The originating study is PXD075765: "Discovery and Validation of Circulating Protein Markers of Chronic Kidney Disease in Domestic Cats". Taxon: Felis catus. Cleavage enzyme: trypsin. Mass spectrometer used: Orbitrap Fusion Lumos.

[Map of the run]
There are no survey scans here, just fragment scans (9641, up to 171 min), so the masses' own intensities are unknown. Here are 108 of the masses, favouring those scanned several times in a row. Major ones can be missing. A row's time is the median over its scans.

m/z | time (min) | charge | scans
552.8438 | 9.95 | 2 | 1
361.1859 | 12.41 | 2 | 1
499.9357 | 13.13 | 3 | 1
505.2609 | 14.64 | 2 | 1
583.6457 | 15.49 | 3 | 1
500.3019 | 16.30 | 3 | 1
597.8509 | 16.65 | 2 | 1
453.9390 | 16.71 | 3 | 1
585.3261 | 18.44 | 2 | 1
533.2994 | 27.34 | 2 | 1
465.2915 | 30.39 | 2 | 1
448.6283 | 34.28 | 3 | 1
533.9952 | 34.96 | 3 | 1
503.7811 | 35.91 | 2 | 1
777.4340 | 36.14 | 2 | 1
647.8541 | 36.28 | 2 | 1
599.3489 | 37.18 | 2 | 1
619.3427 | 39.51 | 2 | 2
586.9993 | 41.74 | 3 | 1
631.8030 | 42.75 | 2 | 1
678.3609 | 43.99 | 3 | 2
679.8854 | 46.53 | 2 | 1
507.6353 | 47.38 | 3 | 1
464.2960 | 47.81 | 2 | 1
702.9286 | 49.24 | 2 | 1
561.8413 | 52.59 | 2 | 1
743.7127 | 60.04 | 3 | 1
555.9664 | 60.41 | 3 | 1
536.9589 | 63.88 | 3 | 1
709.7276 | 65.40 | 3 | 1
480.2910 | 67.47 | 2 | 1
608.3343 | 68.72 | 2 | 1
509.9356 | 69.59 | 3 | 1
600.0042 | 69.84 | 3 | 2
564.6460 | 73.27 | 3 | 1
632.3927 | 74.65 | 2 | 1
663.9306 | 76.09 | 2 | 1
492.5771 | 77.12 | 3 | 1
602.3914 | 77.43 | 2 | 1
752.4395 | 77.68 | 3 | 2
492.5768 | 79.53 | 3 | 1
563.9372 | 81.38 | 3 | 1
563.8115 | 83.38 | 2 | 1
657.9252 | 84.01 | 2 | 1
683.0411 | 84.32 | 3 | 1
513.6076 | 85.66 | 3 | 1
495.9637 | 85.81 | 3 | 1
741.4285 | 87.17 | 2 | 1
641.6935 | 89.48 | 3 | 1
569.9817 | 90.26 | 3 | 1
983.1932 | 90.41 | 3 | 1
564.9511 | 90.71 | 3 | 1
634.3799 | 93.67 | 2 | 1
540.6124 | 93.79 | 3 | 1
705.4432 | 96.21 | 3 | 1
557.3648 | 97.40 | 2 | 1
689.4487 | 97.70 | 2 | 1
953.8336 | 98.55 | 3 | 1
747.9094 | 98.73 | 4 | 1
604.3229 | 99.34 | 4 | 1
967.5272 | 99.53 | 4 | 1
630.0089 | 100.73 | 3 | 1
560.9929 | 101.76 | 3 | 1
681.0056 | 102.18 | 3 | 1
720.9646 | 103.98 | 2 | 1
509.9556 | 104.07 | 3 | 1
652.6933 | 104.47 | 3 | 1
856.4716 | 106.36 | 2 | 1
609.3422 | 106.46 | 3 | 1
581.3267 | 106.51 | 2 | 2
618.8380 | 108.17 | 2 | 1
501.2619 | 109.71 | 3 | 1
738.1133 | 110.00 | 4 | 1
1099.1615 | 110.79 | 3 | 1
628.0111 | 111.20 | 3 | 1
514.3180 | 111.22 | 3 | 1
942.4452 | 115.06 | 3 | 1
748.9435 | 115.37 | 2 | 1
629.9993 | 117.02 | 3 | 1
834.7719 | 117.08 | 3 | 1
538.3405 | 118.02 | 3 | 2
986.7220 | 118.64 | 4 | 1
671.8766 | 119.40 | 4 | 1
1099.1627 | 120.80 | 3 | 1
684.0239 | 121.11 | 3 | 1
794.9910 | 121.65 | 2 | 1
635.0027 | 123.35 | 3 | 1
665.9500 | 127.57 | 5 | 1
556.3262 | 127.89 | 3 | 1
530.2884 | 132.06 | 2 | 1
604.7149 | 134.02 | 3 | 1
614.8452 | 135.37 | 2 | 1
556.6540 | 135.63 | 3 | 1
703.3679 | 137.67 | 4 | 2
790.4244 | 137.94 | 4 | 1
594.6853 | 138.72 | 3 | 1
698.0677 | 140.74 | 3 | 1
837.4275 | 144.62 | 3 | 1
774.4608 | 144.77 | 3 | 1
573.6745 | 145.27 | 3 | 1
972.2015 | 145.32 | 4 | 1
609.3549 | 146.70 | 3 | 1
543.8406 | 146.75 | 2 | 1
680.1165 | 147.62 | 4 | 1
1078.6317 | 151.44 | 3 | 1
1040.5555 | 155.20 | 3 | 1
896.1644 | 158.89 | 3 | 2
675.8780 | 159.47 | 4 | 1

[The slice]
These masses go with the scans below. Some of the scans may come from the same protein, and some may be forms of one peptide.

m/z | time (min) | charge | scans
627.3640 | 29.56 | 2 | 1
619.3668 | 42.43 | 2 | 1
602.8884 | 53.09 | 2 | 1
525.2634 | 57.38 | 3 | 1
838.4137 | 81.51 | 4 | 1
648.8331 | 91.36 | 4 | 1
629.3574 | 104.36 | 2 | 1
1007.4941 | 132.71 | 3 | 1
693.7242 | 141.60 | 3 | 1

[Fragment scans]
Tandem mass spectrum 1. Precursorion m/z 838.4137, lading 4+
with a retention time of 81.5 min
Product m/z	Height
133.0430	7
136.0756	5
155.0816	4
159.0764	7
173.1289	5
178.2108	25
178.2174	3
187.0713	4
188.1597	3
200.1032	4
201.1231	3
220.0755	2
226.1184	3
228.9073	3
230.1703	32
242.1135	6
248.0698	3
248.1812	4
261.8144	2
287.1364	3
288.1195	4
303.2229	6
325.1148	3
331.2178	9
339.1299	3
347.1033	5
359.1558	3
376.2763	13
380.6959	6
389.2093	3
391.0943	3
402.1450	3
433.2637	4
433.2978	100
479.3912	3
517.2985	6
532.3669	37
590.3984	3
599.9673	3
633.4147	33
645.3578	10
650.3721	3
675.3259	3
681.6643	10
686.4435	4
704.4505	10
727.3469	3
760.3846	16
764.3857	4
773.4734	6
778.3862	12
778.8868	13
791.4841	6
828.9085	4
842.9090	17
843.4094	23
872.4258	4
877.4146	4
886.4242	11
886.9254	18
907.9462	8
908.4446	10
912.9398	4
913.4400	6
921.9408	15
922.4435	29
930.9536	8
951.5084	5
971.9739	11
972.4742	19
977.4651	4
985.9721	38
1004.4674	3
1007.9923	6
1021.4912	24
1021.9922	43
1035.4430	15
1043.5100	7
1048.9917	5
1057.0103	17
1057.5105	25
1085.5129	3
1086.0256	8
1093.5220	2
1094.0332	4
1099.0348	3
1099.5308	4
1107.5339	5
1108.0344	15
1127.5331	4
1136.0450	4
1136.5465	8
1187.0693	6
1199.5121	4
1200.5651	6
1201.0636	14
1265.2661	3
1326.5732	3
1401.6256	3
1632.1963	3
Putative peptide: (tmt)-TWQDC(cam)DYK(tmt)ESAQAATGEC(cam)SATVGK(tmt), very high
Protein: Cystatin kininogen-type domain-containing protein (KNG1, A0ABI7ZEX4)
Peaks accounted for:
* 376.2763 = y1
* 433.2978 = y2
* 532.3669 = y3
* 633.4147 = y4
* 704.4505 = y5
* 791.4841 = y6
* 951.5084 = y7
* 331.2178 = b1
* 517.2985 = b2
* 645.3578 = b3
* 760.3846 = b4
* 1035.4430 = b6
* 778.3862 = b8^2
* 842.9090 = b9^2
* 886.4242 = b10^2
* 921.9408 = b11^2
* 985.9721 = b12^2
* 1021.4912 = b13^2
* 1057.0103 = b14^2
* 1107.5339 = b15^2
* 1136.0450 = b16^2
* 1200.5651 = b17^2
* 686.4435 = y5-H2O
* 773.4734 = y6-H2O
* 877.4146 = b10-H2O^2
* 912.9398 = b11-H2O^2
* 977.4651 = b12-NH3^2
* 1127.5331 = b16-NH3^2
* 1401.6256 = b21-NH3^2
* 303.2229 = a1
* 159.0764 = int(SA)
* 173.1289 = int(TV-CO)
* 187.0713 = int(GE)
* 200.1032 = int(AQ)
* 201.1231 = int(TV)
* 220.0755 = int(C(cam)S-CO)
* 248.0698 = int(C(cam)S)
* 287.1364 = int(SAQ)
* 288.1195 = int(ESA)
* 347.1033 = int(GEC(cam))
* 359.1558 = int(ATGE)
* 391.0943 = int(DC(cam)D)
* 650.3721 = int(YK(tmt)E)
* 133.0430 = imm(C(cam))
* 136.0756 = imm(Y)
* 230.1703 = tag ion
* 778.8868 = b8^2 iso1
* 843.4094 = b9^2 iso1
* 886.9254 = b10^2 iso1
* 913.4400 = b11-H2O^2 iso1
* 922.4435 = b11^2 iso1
* 1021.9922 = b13^2 iso1
* 1057.5105 = b14^2 iso1
* 1136.5465 = b16^2 iso1
* 1201.0636 = b17^2 iso1

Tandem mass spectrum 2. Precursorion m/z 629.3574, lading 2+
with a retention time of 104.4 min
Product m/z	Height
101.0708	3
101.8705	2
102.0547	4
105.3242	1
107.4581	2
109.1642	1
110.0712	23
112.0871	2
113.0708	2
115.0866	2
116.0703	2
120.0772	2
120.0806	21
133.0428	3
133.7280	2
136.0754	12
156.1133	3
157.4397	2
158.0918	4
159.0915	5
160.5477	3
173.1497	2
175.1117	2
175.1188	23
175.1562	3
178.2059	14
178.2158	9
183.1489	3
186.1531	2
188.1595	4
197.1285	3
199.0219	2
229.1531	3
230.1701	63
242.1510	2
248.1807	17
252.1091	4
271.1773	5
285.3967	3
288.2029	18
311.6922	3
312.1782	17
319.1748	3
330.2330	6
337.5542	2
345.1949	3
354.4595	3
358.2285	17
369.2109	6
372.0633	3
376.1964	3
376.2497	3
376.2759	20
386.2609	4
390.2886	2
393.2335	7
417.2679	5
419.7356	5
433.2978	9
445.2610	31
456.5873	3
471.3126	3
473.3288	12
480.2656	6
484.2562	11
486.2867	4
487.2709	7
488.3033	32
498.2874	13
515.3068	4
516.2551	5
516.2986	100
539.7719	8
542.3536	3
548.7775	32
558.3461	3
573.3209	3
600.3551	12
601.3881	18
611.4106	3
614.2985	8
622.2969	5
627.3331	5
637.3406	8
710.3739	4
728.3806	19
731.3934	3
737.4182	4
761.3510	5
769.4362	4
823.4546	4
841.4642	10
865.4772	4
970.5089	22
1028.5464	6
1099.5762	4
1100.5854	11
Putative peptide: (tmt)-YSFTIELR, high
Protein: Peptidase M14 domain-containing protein (CPB2, A0ABI7ZPC8)
Peaks accounted for:
* 175.1188 = y1
* 288.2029 = y2
* 865.4772 = y7
* 393.2335 = b1
* 480.2656 = b2
* 627.3331 = b3
* 728.3806 = b4
* 841.4642 = b5
* 970.5089 = b6
* 158.0918 = y1-NH3
* 271.1773 = y2-NH3
* 710.3739 = b4-H2O
* 823.4546 = b5-H2O
* 102.0547 = imm(E)
* 112.0871 = imm(R-NH3)
* 120.0806 = imm(F)
* 136.0754 = imm(Y)
* 230.1701 = tag ion

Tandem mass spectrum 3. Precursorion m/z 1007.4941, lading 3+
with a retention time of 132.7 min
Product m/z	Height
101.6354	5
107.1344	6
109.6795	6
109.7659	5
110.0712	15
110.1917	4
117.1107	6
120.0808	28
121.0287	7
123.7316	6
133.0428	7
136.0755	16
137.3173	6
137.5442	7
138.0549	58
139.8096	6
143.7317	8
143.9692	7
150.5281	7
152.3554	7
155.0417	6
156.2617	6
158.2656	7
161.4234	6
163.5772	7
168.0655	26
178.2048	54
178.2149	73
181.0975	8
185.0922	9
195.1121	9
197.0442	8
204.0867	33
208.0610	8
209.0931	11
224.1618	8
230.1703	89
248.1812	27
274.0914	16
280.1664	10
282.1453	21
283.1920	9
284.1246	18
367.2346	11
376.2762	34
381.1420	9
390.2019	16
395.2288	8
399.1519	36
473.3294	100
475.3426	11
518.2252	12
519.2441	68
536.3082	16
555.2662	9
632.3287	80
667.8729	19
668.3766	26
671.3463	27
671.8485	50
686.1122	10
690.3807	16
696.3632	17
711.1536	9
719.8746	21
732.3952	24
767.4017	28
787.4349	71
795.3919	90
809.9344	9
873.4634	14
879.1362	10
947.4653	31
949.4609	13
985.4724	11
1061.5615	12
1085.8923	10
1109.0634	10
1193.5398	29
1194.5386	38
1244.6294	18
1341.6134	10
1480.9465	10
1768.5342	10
Putative peptide: (tmt)-C(cam)ELYPGEDFIEPPPSIC(cam)PGC(cam)PK(tmt), very high
Protein: Cystatin kininogen-type domain-containing protein (KNG1, A0ABI7ZEX4)
Peaks accounted for:
* 376.2762 = y1
* 473.3294 = y2
* 690.3807 = y4
* 787.4349 = y5
* 947.4653 = y6
* 1244.6294 = y9
* 671.3463 = y10^2
* 719.8746 = y11^2
* 390.2019 = b1
* 519.2441 = b2
* 632.3287 = b3
* 795.3919 = b4
* 949.4609 = b6
* 1193.5398 = b8
* 767.4017 = a4
* 282.1453 = int(PPS)
* 284.1246 = int(PGE)
* 395.2288 = int(PPSI)
* 399.1519 = int(PGED)
* 120.0808 = imm(F)
* 133.0428 = imm(C(cam))
* 136.0755 = imm(Y)
* 230.1703 = tag ion
* 1194.5386 = b8 iso1

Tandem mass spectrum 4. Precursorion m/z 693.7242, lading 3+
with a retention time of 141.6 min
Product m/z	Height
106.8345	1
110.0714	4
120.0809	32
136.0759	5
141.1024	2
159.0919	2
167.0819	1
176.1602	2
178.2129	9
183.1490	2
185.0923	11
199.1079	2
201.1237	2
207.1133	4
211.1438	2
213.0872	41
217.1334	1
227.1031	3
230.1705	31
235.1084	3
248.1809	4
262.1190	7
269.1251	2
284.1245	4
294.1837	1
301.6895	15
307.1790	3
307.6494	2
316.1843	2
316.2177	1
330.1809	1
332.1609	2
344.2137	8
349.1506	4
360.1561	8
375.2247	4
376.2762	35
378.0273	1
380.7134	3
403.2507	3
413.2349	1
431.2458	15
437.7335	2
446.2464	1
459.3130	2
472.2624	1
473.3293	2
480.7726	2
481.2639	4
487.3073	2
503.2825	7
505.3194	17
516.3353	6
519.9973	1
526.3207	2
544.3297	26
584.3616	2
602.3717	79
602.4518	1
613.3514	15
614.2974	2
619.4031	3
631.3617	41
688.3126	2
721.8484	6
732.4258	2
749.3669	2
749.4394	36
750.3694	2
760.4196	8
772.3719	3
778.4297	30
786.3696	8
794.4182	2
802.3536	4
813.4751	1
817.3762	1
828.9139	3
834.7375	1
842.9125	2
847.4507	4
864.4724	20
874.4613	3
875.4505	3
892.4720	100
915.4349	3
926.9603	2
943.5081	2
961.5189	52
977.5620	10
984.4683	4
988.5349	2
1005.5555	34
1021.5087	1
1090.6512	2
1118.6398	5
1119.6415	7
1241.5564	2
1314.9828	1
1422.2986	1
Putative peptide: (tmt)-NSLSFNLIPDFPEK(tmt), very high
Protein: Cystatin kininogen-type domain-containing protein (KNG1, A0ABI7ZEX4)
Peaks accounted for:
* 376.2762 = y1
* 505.3194 = y2
* 602.3717 = y3
* 301.6895 = y3^2
* 749.4394 = y4
* 375.2247 = y4^2
* 864.4724 = y5
* 961.5189 = y6
* 481.2639 = y6^2
* 344.2137 = b1
* 431.2458 = b2
* 544.3297 = b3
* 631.3617 = b4
* 778.4297 = b5
* 892.4720 = b6
* 1005.5555 = b7
* 1118.6398 = b8
* 487.3073 = y2-H2O
* 584.3616 = y3-H2O
* 943.5081 = y6-H2O
* 472.2624 = y6-H2O^2
* 413.2349 = b2-H2O
* 526.3207 = b3-H2O
* 613.3514 = b4-H2O
* 760.4196 = b5-H2O
* 874.4613 = b6-H2O
* 875.4505 = b6-NH3
* 988.5349 = b7-NH3
* 316.2177 = a1
* 403.2507 = a2
* 516.3353 = a3
* 977.5620 = a7
* 1090.6512 = a8
* 183.1490 = int(IP-CO)
* 185.0923 = int(PD-CO)
* 199.1079 = int(PE-CO)
* 201.1237 = int(SL)
* 207.1133 = int(SF-CO)
* 211.1438 = int(IP)
* 213.0872 = int(PD)
* 227.1031 = int(PE)
* 235.1084 = int(SF)
* 262.1190 = int(FN)
* 349.1506 = int(SFN)
* 360.1561 = int(PDF)
* 120.0809 = imm(F)
* 230.1705 = tag ion

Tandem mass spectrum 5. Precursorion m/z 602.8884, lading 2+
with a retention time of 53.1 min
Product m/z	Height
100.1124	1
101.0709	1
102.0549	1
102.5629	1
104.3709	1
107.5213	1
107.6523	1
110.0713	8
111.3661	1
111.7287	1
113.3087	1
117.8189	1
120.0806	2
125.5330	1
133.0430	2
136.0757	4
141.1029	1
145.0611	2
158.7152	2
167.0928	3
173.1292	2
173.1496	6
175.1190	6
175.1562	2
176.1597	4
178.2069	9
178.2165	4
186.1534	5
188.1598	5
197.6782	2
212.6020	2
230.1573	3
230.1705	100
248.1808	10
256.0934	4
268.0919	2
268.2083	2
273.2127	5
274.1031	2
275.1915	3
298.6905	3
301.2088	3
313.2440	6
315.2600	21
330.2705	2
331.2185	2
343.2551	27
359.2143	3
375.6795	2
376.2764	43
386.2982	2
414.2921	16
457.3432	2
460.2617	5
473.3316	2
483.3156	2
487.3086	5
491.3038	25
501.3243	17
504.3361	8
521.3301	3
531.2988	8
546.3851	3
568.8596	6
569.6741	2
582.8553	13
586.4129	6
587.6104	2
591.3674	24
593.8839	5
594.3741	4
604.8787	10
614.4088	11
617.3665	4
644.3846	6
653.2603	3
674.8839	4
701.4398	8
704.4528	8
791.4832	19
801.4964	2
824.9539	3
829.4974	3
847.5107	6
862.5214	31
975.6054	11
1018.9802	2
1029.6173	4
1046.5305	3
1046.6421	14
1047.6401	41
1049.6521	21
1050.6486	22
Putative peptide: (tmt)-IASLSQK(tmt), high
Protein: Cystatin kininogen-type domain-containing protein (KNG1, A0ABI7ZEX4)
Peaks accounted for:
* 376.2764 = y1
* 504.3361 = y2
* 591.3674 = y3
* 704.4528 = y4
* 791.4832 = y5
* 862.5214 = y6
* 343.2551 = b1
* 414.2921 = b2
* 501.3243 = b3
* 614.4088 = b4
* 701.4398 = b5
* 829.4974 = b6
* 487.3086 = y2-NH3
* 483.3156 = b3-H2O
* 315.2600 = a1
* 386.2982 = a2
* 473.3316 = a3
* 586.4129 = a4
* 593.8839 = p-H2O^2
* 594.3741 = p-NH3^2
* 101.0709 = imm(Q)
* 230.1705 = tag ion

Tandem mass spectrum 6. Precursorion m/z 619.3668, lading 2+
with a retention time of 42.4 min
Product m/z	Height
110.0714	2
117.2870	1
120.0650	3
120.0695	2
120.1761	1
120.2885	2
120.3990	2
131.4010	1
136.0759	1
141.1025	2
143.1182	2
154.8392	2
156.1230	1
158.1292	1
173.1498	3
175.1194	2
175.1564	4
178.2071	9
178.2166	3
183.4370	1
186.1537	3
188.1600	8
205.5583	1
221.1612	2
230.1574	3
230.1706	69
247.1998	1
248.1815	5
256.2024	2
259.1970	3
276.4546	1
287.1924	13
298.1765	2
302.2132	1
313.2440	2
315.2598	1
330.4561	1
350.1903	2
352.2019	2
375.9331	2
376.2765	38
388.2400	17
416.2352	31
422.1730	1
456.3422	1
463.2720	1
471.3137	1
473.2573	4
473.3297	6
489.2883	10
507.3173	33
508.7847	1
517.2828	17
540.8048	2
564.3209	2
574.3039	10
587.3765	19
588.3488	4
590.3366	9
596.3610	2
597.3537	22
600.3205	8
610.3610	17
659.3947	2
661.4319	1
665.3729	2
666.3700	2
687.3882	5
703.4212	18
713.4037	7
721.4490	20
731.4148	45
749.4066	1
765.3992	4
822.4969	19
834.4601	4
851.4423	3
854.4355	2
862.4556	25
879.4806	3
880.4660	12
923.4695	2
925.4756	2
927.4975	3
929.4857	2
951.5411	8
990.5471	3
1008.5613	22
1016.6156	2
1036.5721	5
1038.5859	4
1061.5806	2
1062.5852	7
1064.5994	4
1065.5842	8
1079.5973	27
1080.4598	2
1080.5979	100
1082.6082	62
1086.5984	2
Putative peptide: (tmt)-GETTLMK(tmt), moderate
Protein: Cystatin kininogen-type domain-containing protein (KNG1, A0ABI7ZEX4), if the peptide is right
Peaks accounted for:
* 376.2765 = y1
* 507.3173 = y2
* 721.4490 = y4
* 822.4969 = y5
* 951.5411 = y6
* 287.1924 = b1
* 416.2352 = b2
* 517.2828 = b3
* 731.4148 = b5
* 862.4556 = b6
* 600.3205 = b4-H2O
* 713.4037 = b5-H2O
* 259.1970 = a1
* 388.2400 = a2
* 489.2883 = a3
* 703.4212 = a5
* 834.4601 = a6
* 610.3610 = p-H2O^2
* 230.1706 = tag ion

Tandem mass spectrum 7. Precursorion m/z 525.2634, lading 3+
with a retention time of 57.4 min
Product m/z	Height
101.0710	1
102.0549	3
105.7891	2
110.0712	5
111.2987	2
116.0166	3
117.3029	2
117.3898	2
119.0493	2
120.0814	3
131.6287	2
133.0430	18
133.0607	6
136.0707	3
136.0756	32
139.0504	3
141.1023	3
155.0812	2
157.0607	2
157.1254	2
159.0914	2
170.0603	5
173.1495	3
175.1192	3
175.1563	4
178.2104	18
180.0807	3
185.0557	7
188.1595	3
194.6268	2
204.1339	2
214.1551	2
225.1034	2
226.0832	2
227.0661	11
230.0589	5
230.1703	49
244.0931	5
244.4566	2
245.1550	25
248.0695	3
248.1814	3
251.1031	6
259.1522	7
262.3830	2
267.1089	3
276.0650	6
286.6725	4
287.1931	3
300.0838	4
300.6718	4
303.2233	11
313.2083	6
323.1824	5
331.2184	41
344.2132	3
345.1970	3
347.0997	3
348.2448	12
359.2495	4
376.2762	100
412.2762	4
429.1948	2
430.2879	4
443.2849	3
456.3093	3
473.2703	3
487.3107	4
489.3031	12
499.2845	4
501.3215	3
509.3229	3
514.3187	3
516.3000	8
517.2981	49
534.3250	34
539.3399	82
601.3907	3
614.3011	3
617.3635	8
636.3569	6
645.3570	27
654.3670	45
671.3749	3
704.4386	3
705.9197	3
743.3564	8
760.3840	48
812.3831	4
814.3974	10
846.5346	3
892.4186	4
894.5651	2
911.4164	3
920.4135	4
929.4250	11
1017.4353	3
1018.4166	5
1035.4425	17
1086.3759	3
Relative to scan 1, the neutral mass is about 1776.86 Da lighter. Recurring here: that scan's b1, b2, b3, b4, b6 and y1.
Putative peptide: (tmt)-TWQDC(cam)DYK(tmt), very high
Protein: Cystatin kininogen-type domain-containing protein (KNG1, A0ABI7ZEX4)
Peaks accounted for:
* 376.2762 = y1
* 539.3399 = y2
* 654.3670 = y3
* 814.3974 = y4
* 929.4250 = y5
* 331.2184 = b1
* 517.2981 = b2
* 645.3570 = b3
* 760.3840 = b4
* 920.4135 = b5
* 1035.4425 = b6
* 359.2495 = y1-NH3
* 636.3569 = y3-H2O
* 911.4164 = y5-H2O
* 499.2845 = b2-H2O
* 743.3564 = b4-NH3
* 1017.4353 = b6-H2O
* 1018.4166 = b6-NH3
* 303.2233 = a1
* 489.3031 = a2
* 617.3635 = a3
* 892.4186 = a5
* 244.0931 = int(QD)
* 248.0695 = int(DC(cam)-CO)
* 276.0650 = int(DC(cam))
* 101.0710 = imm(Q)
* 133.0430 = imm(C(cam))
* 136.0756 = imm(Y)
* 159.0914 = imm(W)
* 230.1703 = tag ion

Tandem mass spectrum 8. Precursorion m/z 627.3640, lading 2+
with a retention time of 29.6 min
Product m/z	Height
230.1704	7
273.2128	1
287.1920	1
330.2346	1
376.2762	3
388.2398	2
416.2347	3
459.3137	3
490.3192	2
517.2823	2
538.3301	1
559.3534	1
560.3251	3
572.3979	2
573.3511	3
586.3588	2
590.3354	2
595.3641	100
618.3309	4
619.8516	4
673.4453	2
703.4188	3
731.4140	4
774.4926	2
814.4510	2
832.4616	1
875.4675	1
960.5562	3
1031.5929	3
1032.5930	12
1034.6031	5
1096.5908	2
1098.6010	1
Putative peptide: (tmt)-GETTLM(ox)K(tmt), high
Protein: Cystatin kininogen-type domain-containing protein (KNG1, A0ABI7ZEX4)
Peaks accounted for:
* 376.2762 = y1
* 287.1920 = b1
* 416.2347 = b2
* 517.2823 = b3
* 618.3309 = b4
* 731.4140 = b5
* 459.3137 = y2-CH4SO
* 572.3979 = y3-CH4SO
* 673.4453 = y4-CH4SO
* 774.4926 = y5-CH4SO
* 814.4510 = b6-CH4SO
* 388.2398 = a2
* 590.3354 = a4
* 703.4188 = a5
* 595.3641 = p-CH4SO^2
* 230.1704 = tag ion

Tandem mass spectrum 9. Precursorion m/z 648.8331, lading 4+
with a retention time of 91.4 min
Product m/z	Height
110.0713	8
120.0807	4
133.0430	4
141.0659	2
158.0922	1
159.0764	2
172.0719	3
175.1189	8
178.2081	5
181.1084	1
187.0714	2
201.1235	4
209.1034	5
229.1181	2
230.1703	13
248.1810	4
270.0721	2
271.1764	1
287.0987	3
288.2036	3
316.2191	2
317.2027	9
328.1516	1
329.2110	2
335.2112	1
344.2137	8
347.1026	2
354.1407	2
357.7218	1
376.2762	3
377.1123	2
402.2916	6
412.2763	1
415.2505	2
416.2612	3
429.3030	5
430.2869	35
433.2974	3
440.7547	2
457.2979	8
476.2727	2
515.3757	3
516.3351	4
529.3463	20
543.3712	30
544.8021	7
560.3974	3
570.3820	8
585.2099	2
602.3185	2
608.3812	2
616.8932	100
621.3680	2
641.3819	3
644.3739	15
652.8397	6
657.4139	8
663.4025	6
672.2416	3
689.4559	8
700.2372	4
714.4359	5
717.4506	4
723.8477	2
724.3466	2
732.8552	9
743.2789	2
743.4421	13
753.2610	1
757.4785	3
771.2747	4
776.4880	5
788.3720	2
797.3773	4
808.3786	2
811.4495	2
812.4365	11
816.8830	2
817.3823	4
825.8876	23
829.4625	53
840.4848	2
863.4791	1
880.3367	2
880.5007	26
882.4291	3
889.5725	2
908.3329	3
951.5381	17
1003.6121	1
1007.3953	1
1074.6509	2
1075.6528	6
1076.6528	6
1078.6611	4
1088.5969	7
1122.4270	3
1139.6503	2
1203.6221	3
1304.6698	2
Putative peptide: (tmt)-SLLNGDIGEC(cam)TDHAHVDLQLR, very high
Protein: Cystatin kininogen-type domain-containing protein (KNG1, A0ABI7ZEX4)
Peaks accounted for:
* 175.1189 = y1
* 288.2036 = y2
* 416.2612 = y3
* 529.3463 = y4
* 644.3739 = y5
* 743.4421 = y6
* 880.5007 = y7
* 440.7547 = y7^2
* 951.5381 = y8
* 476.2727 = y8^2
* 1088.5969 = y9
* 544.8021 = y9^2
* 1203.6221 = y10
* 602.3185 = y10^2
* 1304.6698 = y11
* 652.8397 = y11^2
* 732.8552 = y12^2
* 797.3773 = y13^2
* 825.8876 = y14^2
* 882.4291 = y15^2
* 317.2027 = b1
* 430.2869 = b2
* 543.3712 = b3
* 657.4139 = b4
* 714.4359 = b5
* 829.4625 = b6
* 158.0922 = y1-NH3
* 271.1764 = y2-NH3
* 863.4791 = y7-NH3
* 723.8477 = y12-H2O^2
* 724.3466 = y12-NH3^2
* 788.3720 = y13-H2O^2
* 816.8830 = y14-H2O^2
* 412.2763 = b2-H2O
* 811.4495 = b6-H2O
* 812.4365 = b6-NH3
* 402.2916 = a2
* 515.3757 = a3
* 159.0764 = int(GE-CO)
* 172.0719 = int(NG)
* 181.1084 = int(HA-CO)
* 187.0714 = int(GE)
* 201.1235 = int(DI-CO)
* 209.1034 = int(HA)
* 229.1181 = int(DI)
* 287.0987 = int(NGD)
* 347.1026 = int(GEC(cam))
* 354.1407 = int(TDH)
* 377.1123 = int(C(cam)TD)
* 110.0713 = imm(H)
* 133.0430 = imm(C(cam))
* 230.1703 = tag ion
* 817.3823 = y14-H2O^2 iso1

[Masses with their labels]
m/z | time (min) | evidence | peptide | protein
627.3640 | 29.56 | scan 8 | (tmt)-GETTLM(ox)K(tmt) | KNG1
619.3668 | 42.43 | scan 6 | (tmt)-GETTLMK(tmt) (uncertain) | KNG1, if the peptide is right
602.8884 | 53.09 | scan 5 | (tmt)-IASLSQK(tmt) | KNG1
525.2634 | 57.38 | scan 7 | (tmt)-TWQDC(cam)DYK(tmt) | KNG1
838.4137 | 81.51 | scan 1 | (tmt)-TWQDC(cam)DYK(tmt)ESAQAATGEC(cam)SATVGK(tmt) | KNG1
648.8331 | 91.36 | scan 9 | (tmt)-SLLNGDIGEC(cam)TDHAHVDLQLR | KNG1
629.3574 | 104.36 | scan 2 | (tmt)-YSFTIELR | CPB2
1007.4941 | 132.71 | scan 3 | (tmt)-C(cam)ELYPGEDFIEPPPSIC(cam)PGC(cam)PK(tmt) | KNG1
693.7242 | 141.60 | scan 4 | (tmt)-NSLSFNLIPDFPEK(tmt) | KNG1

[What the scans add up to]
- Scans 1, 3, 4, 5, 7, 8 and 9: 7 peptides of Cystatin kininogen-type domain-containing protein (KNG1, A0ABI7ZEX4). These scans cover residues 90-113, 220-269, 374-380 and 596-609 of its 644 residues. Scan 6 may belong here too.